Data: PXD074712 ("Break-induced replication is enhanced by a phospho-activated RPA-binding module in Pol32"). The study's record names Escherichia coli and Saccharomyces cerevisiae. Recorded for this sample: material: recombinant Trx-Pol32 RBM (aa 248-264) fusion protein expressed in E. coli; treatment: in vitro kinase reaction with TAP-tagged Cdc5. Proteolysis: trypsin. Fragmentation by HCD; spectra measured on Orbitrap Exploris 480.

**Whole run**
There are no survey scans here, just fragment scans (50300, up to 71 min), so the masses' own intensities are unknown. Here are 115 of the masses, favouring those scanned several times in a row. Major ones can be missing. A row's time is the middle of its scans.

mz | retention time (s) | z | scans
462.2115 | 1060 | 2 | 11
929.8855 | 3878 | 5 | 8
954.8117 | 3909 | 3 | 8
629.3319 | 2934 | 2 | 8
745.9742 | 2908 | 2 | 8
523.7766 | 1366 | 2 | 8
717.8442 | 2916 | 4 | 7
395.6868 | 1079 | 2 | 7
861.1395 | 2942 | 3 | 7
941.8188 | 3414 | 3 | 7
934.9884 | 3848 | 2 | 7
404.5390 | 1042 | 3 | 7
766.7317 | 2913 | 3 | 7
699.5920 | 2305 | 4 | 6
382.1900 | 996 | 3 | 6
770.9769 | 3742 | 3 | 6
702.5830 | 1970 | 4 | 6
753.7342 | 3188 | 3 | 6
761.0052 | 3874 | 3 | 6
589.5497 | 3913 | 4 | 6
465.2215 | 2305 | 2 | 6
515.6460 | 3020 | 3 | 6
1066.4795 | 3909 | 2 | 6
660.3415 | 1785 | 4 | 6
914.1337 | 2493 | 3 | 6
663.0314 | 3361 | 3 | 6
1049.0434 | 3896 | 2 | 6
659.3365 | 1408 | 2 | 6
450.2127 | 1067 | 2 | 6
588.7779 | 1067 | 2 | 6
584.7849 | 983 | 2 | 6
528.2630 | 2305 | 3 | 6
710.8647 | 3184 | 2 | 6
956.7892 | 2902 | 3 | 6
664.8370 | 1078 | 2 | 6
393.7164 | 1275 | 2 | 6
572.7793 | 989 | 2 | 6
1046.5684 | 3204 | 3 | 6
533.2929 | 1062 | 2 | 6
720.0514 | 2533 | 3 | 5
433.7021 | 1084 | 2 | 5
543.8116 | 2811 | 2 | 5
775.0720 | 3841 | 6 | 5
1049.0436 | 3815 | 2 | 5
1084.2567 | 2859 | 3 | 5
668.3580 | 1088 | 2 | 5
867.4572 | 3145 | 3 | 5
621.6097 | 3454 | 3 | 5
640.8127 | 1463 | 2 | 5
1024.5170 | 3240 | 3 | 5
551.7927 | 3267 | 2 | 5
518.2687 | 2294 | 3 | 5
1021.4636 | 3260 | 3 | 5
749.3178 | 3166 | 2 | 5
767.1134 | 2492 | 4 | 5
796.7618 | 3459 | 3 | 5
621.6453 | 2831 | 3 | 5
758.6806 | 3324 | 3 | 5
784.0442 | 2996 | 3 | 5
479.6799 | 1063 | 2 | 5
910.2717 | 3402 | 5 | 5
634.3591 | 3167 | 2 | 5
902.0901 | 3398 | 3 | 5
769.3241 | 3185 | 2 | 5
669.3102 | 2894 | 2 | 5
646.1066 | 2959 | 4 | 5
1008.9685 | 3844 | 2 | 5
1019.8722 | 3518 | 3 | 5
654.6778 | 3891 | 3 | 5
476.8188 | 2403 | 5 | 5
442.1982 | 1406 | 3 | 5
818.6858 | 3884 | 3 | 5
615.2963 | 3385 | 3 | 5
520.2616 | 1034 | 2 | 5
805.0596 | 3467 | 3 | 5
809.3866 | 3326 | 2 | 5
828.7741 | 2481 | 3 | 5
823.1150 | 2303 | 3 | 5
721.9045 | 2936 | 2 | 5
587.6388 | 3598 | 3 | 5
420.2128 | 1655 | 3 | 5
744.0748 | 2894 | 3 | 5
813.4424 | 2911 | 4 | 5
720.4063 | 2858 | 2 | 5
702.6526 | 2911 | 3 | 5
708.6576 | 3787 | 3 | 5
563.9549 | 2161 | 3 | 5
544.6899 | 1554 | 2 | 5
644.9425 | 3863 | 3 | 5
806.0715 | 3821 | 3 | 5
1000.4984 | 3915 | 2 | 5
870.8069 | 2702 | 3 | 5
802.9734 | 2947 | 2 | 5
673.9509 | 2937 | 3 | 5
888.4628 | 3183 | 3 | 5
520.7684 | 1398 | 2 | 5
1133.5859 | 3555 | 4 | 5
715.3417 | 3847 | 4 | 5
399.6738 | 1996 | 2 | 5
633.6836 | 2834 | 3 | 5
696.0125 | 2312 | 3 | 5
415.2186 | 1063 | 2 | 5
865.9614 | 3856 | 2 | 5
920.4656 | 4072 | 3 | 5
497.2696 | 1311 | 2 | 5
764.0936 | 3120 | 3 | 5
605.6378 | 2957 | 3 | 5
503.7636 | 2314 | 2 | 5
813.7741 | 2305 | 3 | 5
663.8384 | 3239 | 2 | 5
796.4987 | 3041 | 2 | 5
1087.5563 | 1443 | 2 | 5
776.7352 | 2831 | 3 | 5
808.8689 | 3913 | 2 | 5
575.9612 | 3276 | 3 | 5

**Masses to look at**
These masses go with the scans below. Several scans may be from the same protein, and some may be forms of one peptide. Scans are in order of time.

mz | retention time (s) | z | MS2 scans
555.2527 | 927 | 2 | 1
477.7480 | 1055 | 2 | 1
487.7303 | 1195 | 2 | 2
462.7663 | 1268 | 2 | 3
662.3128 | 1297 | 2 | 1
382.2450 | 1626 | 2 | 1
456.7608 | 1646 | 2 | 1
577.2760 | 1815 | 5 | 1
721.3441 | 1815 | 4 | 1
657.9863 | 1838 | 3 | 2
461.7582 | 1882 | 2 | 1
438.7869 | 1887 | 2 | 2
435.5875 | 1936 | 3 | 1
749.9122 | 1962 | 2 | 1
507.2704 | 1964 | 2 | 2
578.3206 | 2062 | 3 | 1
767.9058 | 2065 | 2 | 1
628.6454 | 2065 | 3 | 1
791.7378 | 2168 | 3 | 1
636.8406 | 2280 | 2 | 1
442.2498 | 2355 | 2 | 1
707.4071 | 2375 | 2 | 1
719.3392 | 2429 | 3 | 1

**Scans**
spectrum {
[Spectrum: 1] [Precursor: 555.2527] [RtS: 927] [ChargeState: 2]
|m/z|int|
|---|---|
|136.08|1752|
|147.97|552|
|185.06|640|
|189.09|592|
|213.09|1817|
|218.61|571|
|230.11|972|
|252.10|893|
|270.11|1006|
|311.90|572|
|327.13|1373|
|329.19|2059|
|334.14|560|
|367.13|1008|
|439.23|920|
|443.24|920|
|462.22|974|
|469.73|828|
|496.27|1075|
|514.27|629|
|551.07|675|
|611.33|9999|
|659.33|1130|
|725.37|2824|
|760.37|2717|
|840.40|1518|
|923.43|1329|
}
Annotation:
329.19: y3
443.24: y4
514.27: y5
611.33: y6
725.37: y7
840.40: y8
270.11: b3
252.10: b3-18
367.13: b4-18
213.09: int(PD)
327.13: int(PDN)
Sequences that fit:
1. DGPDNPANGPR, probability 99%
Source protein: Membrane protein insertase YidC (yidC, P65625)

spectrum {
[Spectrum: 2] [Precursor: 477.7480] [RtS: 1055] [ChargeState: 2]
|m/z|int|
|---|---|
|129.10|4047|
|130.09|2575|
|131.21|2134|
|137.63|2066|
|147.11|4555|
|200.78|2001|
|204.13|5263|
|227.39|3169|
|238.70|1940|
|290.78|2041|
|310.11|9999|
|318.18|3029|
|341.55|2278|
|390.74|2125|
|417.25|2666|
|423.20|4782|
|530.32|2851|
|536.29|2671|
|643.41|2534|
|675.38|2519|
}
Annotation: none
Sequences that fit: none found

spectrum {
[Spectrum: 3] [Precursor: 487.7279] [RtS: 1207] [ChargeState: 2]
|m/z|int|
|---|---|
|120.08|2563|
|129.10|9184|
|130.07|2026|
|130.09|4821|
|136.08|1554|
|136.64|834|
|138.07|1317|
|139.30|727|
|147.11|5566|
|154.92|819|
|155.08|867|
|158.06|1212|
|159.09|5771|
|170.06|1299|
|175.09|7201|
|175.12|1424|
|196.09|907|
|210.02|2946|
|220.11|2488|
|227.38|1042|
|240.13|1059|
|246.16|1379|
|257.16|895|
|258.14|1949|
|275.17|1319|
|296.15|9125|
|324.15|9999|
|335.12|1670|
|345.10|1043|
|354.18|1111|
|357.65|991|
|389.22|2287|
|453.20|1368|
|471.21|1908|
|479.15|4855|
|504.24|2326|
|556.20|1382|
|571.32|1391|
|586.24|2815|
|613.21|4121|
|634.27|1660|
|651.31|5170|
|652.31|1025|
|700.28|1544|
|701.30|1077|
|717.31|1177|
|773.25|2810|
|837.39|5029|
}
Annotation:
147.11: y1
275.17: y2
389.22: y3
504.24: y4
651.31: y5
837.39: y6
324.15: b2
471.21: b3
586.24: b4
700.28: b5
129.10: y1-18
130.09: y1-17
257.16: y2-18
258.14: y2-17
634.27: y5-17
453.20: b3-18
296.15: a2
120.08: imm F
159.09: imm W
Sequences that fit:
1. HWFDNQK, probability 99%
Source protein: N-acetylmuramoyl-L-alanine amidase AmiA (amiA, P36548)

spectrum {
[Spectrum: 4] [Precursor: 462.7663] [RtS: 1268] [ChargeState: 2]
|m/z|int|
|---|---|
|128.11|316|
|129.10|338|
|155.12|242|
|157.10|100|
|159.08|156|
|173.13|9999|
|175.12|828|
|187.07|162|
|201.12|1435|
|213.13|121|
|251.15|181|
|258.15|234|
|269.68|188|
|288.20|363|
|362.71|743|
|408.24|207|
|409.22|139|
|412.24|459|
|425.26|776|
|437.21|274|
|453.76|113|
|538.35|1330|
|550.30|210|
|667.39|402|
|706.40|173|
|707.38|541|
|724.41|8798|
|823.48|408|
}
Annotation:
175.12: y1
288.20: y2
425.26: y3
538.35: y4
269.68: y4^2
667.39: y5
724.41: y6
362.71: y6^2
823.48: y7
412.24: y7^2
201.12: b2
258.15: b3
408.24: y3-17
706.40: y6-18
707.38: y6-17
173.13: a2
453.76: precursor-18^2
129.10: int(VG-28)
157.10: int(VG)
159.08: int(GE-28)
187.07: int(GE)
251.15: int(LH)
437.21: int(GELH)
Sequences that fit:
1. TVGELHLR, probability 99%
Source protein: Cytochrome bd-I ubiquinol oxidase subunit 2 (cydB, P0ABK4)

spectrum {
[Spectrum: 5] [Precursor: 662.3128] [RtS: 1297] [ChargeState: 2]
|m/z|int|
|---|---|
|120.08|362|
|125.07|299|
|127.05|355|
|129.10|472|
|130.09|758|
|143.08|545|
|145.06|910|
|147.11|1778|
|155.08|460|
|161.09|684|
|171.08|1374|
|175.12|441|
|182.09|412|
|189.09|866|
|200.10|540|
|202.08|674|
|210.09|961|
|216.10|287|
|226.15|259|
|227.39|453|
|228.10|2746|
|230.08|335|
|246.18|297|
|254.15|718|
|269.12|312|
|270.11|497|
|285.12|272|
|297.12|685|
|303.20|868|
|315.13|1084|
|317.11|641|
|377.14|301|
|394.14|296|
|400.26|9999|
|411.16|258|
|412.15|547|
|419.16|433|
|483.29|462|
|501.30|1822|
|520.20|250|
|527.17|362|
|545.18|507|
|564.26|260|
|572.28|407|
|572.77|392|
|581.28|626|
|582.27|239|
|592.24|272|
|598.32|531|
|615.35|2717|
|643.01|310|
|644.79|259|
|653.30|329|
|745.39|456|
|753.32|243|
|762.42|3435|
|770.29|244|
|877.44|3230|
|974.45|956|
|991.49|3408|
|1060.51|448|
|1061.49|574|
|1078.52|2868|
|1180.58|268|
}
Annotation:
147.11: y1
246.18: y2
303.20: y3
400.26: y4
501.30: y5
615.35: y6
762.42: y7
877.44: y8
991.49: y9
1078.52: y10
145.06: b2
129.10: y1-18
130.09: y1-17
483.29: y5-18
598.32: y6-17
745.39: y7-17
974.45: y9-17
1060.51: y10-18
1061.49: y10-17
581.28: y11-18^2
127.05: b2-18
228.10: b3-18
315.13: b4-18
545.18: b6-17
653.30: precursor-18^2
155.08: int(PG)
161.09: int(ST-28)
171.08: int(ST-18)
189.09: int(ST)
202.08: int(SN)
216.10: int(NT)
230.08: int(ND)
254.15: int(PGV)
317.11: int(SND)
377.14: int(NDF)
120.08: imm F
Sequences that fit:
1. GSTSNDFNTPGVK, probability 99%
Source protein: Type II NADH:quinone oxidoreductase (ndh, P00393)

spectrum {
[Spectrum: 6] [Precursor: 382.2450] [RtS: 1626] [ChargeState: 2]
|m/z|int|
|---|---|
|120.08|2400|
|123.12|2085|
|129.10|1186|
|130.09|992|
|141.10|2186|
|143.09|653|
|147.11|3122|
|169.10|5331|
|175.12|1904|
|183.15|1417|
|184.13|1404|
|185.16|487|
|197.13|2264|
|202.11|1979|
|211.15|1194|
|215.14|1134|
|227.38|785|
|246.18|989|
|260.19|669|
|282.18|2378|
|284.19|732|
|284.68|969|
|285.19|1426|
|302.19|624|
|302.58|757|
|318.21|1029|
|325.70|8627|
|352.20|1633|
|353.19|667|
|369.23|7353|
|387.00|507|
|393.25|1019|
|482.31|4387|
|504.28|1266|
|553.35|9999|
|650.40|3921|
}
Annotation:
175.12: y1
369.23: y3
482.31: y4
553.35: y5
650.40: y6
325.70: y6^2
211.15: b2
282.18: b3
352.20: y3-17
183.15: a2
141.10: int(PA-28)
169.10: int(PA)
Sequences that fit:
1. LPALPPR, probability 98%
Source protein: Type II NADH:quinone oxidoreductase (ndh, P00393) (or a close relative)

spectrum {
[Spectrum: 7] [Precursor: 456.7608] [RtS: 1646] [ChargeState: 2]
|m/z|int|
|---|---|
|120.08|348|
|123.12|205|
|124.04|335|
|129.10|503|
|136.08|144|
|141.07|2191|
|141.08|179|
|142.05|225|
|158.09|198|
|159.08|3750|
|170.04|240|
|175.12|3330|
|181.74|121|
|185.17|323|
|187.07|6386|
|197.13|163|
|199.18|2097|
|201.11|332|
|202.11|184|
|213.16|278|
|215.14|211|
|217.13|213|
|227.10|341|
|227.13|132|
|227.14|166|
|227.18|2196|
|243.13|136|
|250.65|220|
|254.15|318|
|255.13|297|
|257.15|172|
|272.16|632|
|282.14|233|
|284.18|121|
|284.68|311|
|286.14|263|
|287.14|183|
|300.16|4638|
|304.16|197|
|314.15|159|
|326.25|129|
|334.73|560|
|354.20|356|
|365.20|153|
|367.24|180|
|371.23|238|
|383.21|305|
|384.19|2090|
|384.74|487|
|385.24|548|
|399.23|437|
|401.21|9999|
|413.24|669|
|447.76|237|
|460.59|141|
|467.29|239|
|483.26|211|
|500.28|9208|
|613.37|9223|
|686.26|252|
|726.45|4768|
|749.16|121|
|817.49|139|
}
Annotation:
175.12: y1
304.16: y2
401.21: y3
500.28: y4
250.65: y4^2
613.37: y5
726.45: y6
187.07: b2
300.16: b3
413.24: b4
158.09: y1-17
287.14: y2-17
383.21: y3-18
384.19: y3-17
483.26: y4-17
282.14: b3-18
159.08: a2
272.16: a3
385.24: a4
447.76: precursor-18^2
185.17: int(LV-28)
197.13: int(VP)
199.18: int(LL-28)
213.16: int(LV)
227.10: int(PE)
227.18: int(LL)
326.25: int(LLV)
Sequences that fit:
1. GELLVPER, probability 99%
Source protein: Type II NADH:quinone oxidoreductase (ndh, P00393)

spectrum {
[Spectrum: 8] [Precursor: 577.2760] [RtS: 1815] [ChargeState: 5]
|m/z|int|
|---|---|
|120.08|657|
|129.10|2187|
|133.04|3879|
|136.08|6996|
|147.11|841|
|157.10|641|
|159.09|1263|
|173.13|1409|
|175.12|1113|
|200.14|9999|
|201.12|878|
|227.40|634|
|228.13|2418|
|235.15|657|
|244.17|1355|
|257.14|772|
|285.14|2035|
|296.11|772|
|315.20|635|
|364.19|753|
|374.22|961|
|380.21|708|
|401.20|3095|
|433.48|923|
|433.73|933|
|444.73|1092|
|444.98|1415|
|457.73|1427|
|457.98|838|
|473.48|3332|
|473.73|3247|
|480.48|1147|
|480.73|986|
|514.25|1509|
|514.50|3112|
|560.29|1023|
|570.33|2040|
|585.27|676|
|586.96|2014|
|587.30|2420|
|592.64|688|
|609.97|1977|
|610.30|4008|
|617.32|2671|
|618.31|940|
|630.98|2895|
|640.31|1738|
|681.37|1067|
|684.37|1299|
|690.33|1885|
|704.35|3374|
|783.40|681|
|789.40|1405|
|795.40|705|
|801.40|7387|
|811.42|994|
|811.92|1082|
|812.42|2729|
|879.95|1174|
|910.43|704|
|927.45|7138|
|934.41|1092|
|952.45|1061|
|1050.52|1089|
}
Annotation:
175.12: y1
374.22: y3
617.32: y5
704.35: y6
801.40: y7
401.20: y7^2
285.14: b2
811.42: b13^2
879.95: b14^2
586.96: b14^3
640.31: b15^3
783.40: y7-18
473.73: y8-18^2
380.21: b3-18
257.14: a2
120.08: imm F
133.04: imm C(cam)
136.08: imm Y
159.09: imm W
587.30: b14^3 isotope
811.92: b13^2 isotope
Sequences that fit:
1. HFLKPWEPVRDESHC(+57.02)YPSGWQAR, probability 90%
Source protein: [Ribosomal protein uS5]-alanine N-acetyltransferase (rimJ, P0A949)

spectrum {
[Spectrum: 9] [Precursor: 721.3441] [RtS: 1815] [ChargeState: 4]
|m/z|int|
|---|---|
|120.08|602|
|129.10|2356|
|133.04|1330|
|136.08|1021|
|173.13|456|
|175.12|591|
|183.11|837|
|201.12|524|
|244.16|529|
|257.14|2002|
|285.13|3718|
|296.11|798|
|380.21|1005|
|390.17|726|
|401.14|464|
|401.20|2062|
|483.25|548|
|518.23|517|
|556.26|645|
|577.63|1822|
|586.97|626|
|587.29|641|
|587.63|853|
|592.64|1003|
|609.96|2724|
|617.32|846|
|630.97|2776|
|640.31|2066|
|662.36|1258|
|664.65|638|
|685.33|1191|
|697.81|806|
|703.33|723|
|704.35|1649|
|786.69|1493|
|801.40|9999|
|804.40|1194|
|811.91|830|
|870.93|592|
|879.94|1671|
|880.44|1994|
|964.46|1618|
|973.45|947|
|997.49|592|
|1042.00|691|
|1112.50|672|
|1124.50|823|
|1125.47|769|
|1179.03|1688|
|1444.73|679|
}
The same neutral mass as scan 8, at another charge and at about the same time. Shared peaks include that scan's b14^2, b14^3, b15^3, y1, y5, y6, y7 and y7^2.
Annotation:
175.12: y1
617.32: y5
704.35: y6
801.40: y7
401.20: y7^2
964.46: y8
1124.50: y9
1179.03: y19^2
285.13: b2
879.94: b14^2
586.97: b14^3
640.31: b15^3
380.21: b3-18
870.93: b14-18^2
257.14: a2
556.26: int(PSGWQ)
120.08: imm F
133.04: imm C(cam)
136.08: imm Y
880.44: b14^2 isotope
Sequences that fit:
1. HFLKPWEPVRDESHC(+57.02)YPSGWQAR, probability 90%
Source protein: [Ribosomal protein uS5]-alanine N-acetyltransferase (rimJ, P0A949)

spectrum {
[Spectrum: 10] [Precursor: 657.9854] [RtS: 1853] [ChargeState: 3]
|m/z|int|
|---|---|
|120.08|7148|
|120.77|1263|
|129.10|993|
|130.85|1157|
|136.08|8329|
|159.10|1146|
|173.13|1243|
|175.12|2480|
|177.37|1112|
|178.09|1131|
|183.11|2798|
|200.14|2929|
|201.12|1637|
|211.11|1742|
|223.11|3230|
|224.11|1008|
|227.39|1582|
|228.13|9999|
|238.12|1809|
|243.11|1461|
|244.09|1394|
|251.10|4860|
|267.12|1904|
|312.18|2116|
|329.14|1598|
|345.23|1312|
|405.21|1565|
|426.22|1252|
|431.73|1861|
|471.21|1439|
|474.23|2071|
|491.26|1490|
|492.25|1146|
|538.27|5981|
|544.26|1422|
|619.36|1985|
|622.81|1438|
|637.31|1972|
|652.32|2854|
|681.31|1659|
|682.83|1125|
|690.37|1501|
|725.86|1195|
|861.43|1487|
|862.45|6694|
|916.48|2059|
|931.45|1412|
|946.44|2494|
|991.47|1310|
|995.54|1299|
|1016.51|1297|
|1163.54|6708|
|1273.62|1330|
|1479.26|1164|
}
Annotation:
175.12: y1
312.18: y2
538.27: y4
652.32: y5
862.45: y7
431.73: y7^2
1163.54: y10
725.86: y13^2
861.43: y16^2
251.10: b2
622.81: y11-18^2
223.11: a2
136.08: imm Y
Sequences that fit:
1. YSISASTVGDEPLNPEHR, probability 90%
Source protein: Glucans biosynthesis glucosyltransferase H (mdoH, P62518)

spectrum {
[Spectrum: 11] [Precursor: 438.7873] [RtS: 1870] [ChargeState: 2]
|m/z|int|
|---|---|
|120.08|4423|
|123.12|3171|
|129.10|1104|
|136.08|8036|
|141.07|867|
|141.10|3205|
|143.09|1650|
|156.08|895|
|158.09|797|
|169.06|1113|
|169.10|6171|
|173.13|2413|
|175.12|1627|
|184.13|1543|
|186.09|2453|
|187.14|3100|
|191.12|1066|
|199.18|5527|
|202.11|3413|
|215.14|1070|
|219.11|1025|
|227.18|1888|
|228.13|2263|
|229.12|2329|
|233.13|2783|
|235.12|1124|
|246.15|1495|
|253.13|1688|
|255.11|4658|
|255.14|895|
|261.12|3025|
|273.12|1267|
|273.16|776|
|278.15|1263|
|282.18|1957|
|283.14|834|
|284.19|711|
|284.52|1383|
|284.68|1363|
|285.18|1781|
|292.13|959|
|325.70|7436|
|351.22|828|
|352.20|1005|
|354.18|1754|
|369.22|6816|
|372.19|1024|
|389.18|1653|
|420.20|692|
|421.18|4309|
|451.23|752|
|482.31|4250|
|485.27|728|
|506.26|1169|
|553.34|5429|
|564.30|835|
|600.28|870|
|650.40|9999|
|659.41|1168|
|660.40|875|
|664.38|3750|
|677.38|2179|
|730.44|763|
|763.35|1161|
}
Compared with scan 6, this peptide measures about 113.08 Da heavier. The peaks in common include that scan's y1, y3, y4, y5, y6 and y6^2.
Annotation:
175.12: y1
369.22: y3
482.31: y4
553.34: y5
650.40: y6
325.70: y6^2
227.18: b2
158.09: y1-17
351.22: y3-18
352.20: y3-17
199.18: a2
282.18: int(LPA)
Sequences that fit:
1. ILPALPPR, probability 98%
Source protein: Type II NADH:quinone oxidoreductase (ndh, P00393)

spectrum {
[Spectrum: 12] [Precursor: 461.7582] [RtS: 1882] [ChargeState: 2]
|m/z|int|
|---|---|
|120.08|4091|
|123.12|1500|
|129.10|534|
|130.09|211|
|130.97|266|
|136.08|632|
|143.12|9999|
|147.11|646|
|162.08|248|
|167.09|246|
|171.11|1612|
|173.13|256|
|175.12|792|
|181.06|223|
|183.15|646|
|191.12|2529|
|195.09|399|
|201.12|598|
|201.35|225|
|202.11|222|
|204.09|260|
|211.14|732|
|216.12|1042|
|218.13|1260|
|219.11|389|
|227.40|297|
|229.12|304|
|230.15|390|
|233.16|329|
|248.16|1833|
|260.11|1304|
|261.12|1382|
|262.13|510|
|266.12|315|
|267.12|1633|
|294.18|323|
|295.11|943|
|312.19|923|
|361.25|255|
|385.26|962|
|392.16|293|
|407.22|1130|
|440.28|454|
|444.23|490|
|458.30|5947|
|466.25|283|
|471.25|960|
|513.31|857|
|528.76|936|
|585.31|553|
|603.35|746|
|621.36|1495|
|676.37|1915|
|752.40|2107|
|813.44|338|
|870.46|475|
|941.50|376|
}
Annotation:
147.11: y1
248.16: y2
361.25: y3
458.30: y4
621.36: y5
752.40: y6
171.11: b2
129.10: y1-18
130.09: y1-17
230.15: y2-18
440.28: y4-18
603.35: y5-18
143.12: a2
183.15: int(PL-28)
211.14: int(PL)
267.12: int(MY-28)
294.18: int(PLT-18)
295.11: int(MY)
312.19: int(PLT)
392.16: int(MYP)
136.08: imm Y
Sequences that fit:
1. GIMYPLTK, probability 99%
Source protein: Membrane protein insertase YidC (yidC, P65625)

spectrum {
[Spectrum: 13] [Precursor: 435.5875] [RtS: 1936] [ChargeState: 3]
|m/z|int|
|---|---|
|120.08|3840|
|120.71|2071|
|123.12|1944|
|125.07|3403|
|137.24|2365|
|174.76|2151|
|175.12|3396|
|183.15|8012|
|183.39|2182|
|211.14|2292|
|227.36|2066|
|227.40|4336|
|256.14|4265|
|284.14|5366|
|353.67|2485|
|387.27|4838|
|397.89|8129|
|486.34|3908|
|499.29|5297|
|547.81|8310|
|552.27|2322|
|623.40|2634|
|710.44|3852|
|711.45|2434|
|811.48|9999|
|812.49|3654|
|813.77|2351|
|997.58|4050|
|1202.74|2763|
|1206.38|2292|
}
Annotation:
175.12: y1
387.27: y3
486.34: y4
623.40: y5
710.44: y6
811.48: y7
499.29: y8^2
547.81: y9^2
397.89: y10^3
211.14: b2
183.15: a2
256.14: int(PW-28)
284.14: int(PW)
Sequences that fit:
1. LPPWTSHVIVR, probability 99%
Source protein: Replication restart protein PriA (priA, P17888)

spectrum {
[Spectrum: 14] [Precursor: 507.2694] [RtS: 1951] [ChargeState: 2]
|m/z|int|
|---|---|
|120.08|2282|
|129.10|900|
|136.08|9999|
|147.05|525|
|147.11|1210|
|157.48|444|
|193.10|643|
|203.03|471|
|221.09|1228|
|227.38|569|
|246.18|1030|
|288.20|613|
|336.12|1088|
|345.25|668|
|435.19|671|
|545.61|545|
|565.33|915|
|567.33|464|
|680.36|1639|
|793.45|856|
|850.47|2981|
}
Annotation:
147.11: y1
246.18: y2
345.25: y3
565.33: y5
680.36: y6
793.45: y7
850.47: y8
221.09: b2
129.10: y1-18
193.10: a2
336.12: int(DGY)
435.19: int(DGYV)
136.08: imm Y
Sequences that fit:
1. YGIDGYVVK, probability 99%
Source protein: Cytochrome bd-I ubiquinol oxidase subunit 2 (cydB, P0ABK4)

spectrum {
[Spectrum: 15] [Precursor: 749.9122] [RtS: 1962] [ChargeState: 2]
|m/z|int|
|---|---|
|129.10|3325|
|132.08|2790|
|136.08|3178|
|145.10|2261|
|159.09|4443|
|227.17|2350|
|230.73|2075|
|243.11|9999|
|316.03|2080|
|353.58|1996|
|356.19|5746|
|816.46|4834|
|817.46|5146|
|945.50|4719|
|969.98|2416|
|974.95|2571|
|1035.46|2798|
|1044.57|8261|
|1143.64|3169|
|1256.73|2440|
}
Annotation:
816.46: y7
945.50: y8
1044.57: y9
1143.64: y10
1256.73: y11
243.11: b2
356.19: b3
Sequences that fit:
1. NQLVVEPTLQTTR, probability 90%
Source protein: Type II NADH:quinone oxidoreductase (ndh, P00393)

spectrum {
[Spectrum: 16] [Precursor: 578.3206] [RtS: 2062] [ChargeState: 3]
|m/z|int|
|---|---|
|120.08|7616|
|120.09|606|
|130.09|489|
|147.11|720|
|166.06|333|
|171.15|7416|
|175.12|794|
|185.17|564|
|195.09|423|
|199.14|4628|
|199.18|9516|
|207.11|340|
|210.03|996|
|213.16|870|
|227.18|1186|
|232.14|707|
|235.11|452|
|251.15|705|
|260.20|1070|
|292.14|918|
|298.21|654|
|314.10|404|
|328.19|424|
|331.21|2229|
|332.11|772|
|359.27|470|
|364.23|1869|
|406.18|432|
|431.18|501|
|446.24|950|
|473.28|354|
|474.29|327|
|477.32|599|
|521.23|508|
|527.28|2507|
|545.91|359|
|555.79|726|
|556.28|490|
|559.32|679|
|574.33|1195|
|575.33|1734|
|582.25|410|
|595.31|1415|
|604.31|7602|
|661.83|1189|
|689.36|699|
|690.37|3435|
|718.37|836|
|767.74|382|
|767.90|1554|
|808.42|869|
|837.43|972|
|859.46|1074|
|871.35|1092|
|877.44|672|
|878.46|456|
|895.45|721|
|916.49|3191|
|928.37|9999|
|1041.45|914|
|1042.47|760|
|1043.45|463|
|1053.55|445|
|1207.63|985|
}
Annotation:
175.12: y1
232.14: y2
473.28: y5
574.33: y6
689.36: y7
859.46: y9
916.49: y10
1053.55: y11
527.28: y11^2
555.79: y12^2
1207.63: y13
604.31: y13^2
661.83: y14^2
718.37: y15^2
767.90: y16^2
199.14: b2
298.21: b3
595.31: y13-18^2
808.42: y17-18^2
171.15: a2
292.14: int(PGH)
328.19: int(VLD)
406.18: int(PGHGG)
Sequences that fit:
1. VVVLDPGHGGIDTGAIGR, probability 90%
Source protein: N-acetylmuramoyl-L-alanine amidase AmiA (amiA, P36548)
Probable co-eluting peptide: IIHLTDDSFDTDVLK/3 at m/z 577.96, with y1 147.11, b2 227.18, y2 260.20, y3 359.27, b3 364.23, y4 474.29, b4 477.32, y6 690.37, y7 837.43, b8 895.45

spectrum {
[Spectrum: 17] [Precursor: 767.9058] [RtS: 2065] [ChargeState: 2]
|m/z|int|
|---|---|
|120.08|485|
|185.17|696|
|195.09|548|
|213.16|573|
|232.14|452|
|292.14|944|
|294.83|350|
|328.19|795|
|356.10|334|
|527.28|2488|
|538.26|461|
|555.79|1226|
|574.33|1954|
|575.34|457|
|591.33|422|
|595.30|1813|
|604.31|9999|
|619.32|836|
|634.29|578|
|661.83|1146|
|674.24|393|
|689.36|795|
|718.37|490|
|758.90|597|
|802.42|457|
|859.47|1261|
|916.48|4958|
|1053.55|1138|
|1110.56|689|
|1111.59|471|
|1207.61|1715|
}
Compared with scan 16, the neutral mass is about 198.14 Da lighter. Recurring here: that scan's y10, y11, y11^2, y12^2, y13, y13^2, y14^2 and y15^2.
Annotation:
232.14: y2
574.33: y6
689.36: y7
859.47: y9
916.48: y10
1053.55: y11
527.28: y11^2
1110.56: y12
555.79: y12^2
1207.61: y13
604.31: y13^2
661.83: y14^2
718.37: y15^2
213.16: b2
328.19: b3
619.32: b6
595.30: y13-18^2
185.17: a2
591.33: a6
758.90: precursor-18^2
195.09: int(GH)
292.14: int(PGH)
Sequences that fit:
1. VLDPGHGGIDTGAIGR, probability 99%
Source protein: N-acetylmuramoyl-L-alanine amidase AmiA (amiA, P36548)

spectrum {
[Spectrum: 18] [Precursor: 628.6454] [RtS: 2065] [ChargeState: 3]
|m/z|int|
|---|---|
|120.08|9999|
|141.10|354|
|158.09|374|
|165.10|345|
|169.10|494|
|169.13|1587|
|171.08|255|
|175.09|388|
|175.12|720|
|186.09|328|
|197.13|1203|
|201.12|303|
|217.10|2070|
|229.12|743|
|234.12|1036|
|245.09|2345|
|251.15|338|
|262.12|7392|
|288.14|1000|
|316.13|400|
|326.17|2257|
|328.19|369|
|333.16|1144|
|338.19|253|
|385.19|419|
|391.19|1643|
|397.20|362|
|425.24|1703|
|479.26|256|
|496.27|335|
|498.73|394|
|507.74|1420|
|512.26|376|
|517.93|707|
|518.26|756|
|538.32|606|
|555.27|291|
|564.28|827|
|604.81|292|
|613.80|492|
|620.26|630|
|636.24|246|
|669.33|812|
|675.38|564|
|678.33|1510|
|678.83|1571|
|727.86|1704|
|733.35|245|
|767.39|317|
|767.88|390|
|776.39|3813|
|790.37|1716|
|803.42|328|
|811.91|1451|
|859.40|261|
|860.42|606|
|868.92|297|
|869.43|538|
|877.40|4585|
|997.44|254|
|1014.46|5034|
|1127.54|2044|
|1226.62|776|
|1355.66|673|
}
Annotation:
175.12: y1
391.19: y3
620.26: y5
733.35: y6
790.37: y7
877.40: y8
1014.46: y9
507.74: y9^2
1127.54: y10
564.28: y10^2
1226.62: y11
613.80: y11^2
1355.66: y12
678.33: y12^2
727.86: y13^2
776.39: y14^2
517.93: y14^3
811.91: y15^2
868.92: y16^2
262.12: b2
333.16: b3
158.09: y1-17
859.40: y8-18
997.44: y9-17
498.73: y9-18^2
555.27: y10-18^2
669.33: y12-18^2
767.39: y14-18^2
767.88: y14-17^2
860.42: y16-17^2
245.09: b2-17
316.13: b3-17
234.12: a2
141.10: int(AP-28)
169.10: int(AP)
169.13: int(PV-28)
186.09: int(NA)
197.13: int(PV)
201.12: int(VE-28)
229.12: int(VE)
251.15: int(LH)
326.17: int(PVE)
328.19: int(VEV)
425.24: int(PVEV)
538.32: int(PVEVL)
675.38: int(PVEVLH)
120.08: imm F
518.26: y14^3 isotope
678.83: y12^2 isotope
869.43: y16^2 isotope
Sequences that fit:
1. FNAPVEVLHSGLNDSER, probability 99%
Source protein: Replication restart protein PriA (priA, P17888)

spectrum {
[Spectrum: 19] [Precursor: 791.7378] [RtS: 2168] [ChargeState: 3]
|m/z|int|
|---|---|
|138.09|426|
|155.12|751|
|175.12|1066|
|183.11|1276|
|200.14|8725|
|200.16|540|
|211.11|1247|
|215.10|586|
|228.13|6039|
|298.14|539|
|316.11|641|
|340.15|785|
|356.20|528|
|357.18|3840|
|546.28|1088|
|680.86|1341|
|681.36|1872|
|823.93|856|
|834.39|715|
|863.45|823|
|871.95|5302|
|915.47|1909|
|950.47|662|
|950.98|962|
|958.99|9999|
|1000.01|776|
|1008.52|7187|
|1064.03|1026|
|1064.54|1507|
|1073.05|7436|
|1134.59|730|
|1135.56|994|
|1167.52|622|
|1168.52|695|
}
Annotation: none
Sequences that fit: no confident match

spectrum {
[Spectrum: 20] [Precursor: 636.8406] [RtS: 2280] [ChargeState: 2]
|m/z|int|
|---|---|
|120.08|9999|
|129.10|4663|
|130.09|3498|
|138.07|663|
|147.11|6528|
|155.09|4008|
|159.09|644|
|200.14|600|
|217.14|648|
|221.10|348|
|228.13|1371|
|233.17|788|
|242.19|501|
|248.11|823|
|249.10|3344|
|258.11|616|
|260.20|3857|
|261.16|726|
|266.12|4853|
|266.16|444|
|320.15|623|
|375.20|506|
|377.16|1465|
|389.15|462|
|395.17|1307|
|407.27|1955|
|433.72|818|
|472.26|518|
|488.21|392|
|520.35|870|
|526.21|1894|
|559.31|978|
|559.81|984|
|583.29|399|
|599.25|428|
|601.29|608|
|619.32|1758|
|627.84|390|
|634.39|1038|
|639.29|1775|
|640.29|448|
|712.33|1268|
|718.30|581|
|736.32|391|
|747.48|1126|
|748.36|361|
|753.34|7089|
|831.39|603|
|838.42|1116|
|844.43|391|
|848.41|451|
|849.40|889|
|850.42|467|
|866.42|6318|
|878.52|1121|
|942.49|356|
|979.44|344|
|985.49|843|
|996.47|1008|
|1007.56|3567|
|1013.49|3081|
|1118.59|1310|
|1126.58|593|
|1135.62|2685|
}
Annotation:
147.11: y1
260.20: y2
407.27: y3
520.35: y4
634.39: y5
747.48: y6
878.52: y7
1007.56: y8
1135.62: y9
266.12: b2
395.17: b3
526.21: b4
639.29: b5
320.15: b5^2
753.34: b6
866.42: b7
433.72: b7^2
1013.49: b8
1126.58: b9
129.10: y1-18
130.09: y1-17
242.19: y2-18
1118.59: y9-17
559.31: y9-18^2
248.11: b2-18
249.10: b2-17
848.41: b7-18
849.40: b7-17
996.47: b8-17
838.42: a7
985.49: a8
627.84: precursor-18^2
200.14: int(LN-28)
228.13: int(LN)
233.17: int(LF-28)
258.11: int(QE)
261.16: int(LF)
375.20: int(NLF)
389.15: int(QEM)
472.26: int(MLNL)
120.08: imm F
559.81: y9-18^2 isotope
Sequences that fit:
1. HQEMLNLFLK, probability 99%
Source protein: Type II NADH:quinone oxidoreductase (ndh, P00393)

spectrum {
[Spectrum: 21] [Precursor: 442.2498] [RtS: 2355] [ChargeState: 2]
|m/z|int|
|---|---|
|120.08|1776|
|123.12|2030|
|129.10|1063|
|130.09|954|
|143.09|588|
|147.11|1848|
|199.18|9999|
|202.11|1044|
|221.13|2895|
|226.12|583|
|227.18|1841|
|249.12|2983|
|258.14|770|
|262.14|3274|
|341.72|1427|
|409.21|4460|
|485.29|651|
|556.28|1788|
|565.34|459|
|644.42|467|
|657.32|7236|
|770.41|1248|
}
Annotation:
147.11: y1
262.14: y2
409.21: y3
556.28: y4
657.32: y5
770.41: y6
227.18: b2
129.10: y1-18
130.09: y1-17
199.18: a2
221.13: int(TF-28)
249.12: int(TF)
120.08: imm F
Sequences that fit:
1. LITFFDK, probability 99%
Source protein: Lipid A 1-diphosphate synthase (lpxT, P76445)

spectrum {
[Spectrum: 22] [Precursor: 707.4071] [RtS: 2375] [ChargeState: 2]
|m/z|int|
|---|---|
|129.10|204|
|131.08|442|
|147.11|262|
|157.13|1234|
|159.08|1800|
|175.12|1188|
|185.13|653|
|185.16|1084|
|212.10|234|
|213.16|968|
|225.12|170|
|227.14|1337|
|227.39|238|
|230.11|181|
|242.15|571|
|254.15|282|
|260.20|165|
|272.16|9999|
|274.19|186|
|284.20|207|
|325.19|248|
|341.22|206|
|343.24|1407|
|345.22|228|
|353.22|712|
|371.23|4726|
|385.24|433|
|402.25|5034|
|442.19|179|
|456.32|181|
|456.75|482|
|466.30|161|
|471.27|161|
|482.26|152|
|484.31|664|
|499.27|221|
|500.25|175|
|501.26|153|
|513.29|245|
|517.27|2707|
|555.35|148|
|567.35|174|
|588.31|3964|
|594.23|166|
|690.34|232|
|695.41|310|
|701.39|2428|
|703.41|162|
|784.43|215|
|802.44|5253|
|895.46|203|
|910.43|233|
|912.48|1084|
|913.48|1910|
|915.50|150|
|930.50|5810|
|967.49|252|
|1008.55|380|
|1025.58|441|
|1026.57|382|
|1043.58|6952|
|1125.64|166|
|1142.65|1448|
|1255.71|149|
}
Annotation: none
Sequences that fit: not identified

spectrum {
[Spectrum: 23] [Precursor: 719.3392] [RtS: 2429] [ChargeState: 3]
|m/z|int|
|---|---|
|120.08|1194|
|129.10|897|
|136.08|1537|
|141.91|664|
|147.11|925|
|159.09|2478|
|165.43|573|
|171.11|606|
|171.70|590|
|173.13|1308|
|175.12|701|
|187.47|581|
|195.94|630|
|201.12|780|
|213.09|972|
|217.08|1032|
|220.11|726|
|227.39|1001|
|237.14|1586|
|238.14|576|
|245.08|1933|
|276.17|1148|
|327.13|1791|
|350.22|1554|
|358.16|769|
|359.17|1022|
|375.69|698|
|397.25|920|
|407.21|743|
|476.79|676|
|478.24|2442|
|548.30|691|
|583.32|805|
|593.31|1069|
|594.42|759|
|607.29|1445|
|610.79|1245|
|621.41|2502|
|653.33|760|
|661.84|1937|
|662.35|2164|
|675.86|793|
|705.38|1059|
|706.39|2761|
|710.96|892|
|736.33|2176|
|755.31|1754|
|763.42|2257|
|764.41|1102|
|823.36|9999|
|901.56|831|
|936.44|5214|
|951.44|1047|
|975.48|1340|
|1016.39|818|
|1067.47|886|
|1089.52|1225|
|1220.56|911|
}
Annotation:
175.12: y1
276.17: y2
407.21: y3
478.24: y4
607.29: y5
736.33: y6
823.36: y7
936.44: y8
1067.47: y9
237.14: b2
350.22: b3
593.31: b6
706.39: b7
763.42: b8
975.48: b10
1089.52: b11
1220.56: b12
610.79: b12^2
951.44: y18-18^2
171.11: int(GL)
173.13: int(LS-28)
201.12: int(LS)
213.09: int(PD)
217.08: int(SE)
327.13: int(PDN)
Sequences that fit:
1. VHLADGLGPDNMLSEEAMTR, probability 99%
Source protein: Exopolyphosphatase (ppx, P0AFL8)

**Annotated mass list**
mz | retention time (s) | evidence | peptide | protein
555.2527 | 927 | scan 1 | DGPDNPANGPR | yidC
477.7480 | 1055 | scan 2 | no label | -
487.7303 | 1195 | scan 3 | HWFDNQK | amiA
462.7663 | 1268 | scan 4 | TVGELHLR | cydB
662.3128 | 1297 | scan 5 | GSTSNDFNTPGVK | ndh
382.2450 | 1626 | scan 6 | LPALPPR | ndh (or a close relative)
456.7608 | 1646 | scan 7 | GELLVPER | ndh
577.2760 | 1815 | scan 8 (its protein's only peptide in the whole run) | HFLKPWEPVRDESHC(+57.02)YPSGWQAR | rimJ (rests on one peptide)
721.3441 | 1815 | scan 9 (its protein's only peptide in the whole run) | HFLKPWEPVRDESHC(+57.02)YPSGWQAR | rimJ (rests on one peptide)
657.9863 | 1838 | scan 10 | YSISASTVGDEPLNPEHR | mdoH
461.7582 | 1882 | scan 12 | GIMYPLTK | yidC
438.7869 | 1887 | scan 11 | ILPALPPR | ndh
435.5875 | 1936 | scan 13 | LPPWTSHVIVR | priA
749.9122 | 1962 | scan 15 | NQLVVEPTLQTTR | ndh
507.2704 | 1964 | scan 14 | YGIDGYVVK | cydB
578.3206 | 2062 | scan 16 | VVVLDPGHGGIDTGAIGR | amiA
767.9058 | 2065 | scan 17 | VLDPGHGGIDTGAIGR | amiA
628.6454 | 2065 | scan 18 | FNAPVEVLHSGLNDSER | priA
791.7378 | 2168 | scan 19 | no label | -
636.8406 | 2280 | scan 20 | HQEMLNLFLK | ndh
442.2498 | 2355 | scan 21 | LITFFDK | lpxT
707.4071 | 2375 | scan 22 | no label | -
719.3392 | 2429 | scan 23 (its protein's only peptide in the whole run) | VHLADGLGPDNMLSEEAMTR | ppx (rests on one peptide)

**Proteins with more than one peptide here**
- Scans 1 and 12: 2 peptides of Membrane protein insertase YidC (yidC, P65625). These scans cover residues 118-128 and 367-374 of its 548 residues.
- Scans 3, 16 and 17: 3 peptides of N-acetylmuramoyl-L-alanine amidase AmiA (amiA, P36548). These scans cover residues 58-75 and 277-283 of its 289 residues.
- Scans 4 and 14: 2 peptides of Cytochrome bd-I ubiquinol oxidase subunit 2 (cydB, P0ABK4). These scans cover residues 192-199 and 224-232 of its 379 residues.
- Scans 5, 6, 7, 11, 15 and 20: 6 peptides of Type II NADH:quinone oxidoreductase (ndh, P00393). These scans cover residues 104-111, 123-135, 151-160, 220-227 and 294-306 of its 434 residues. 1 of the peptides could also come from a close relative.
- Scans 13 and 18: 2 peptides of Replication restart protein PriA (priA, P17888). These scans cover residues 269-285 and 630-640 of its 732 residues.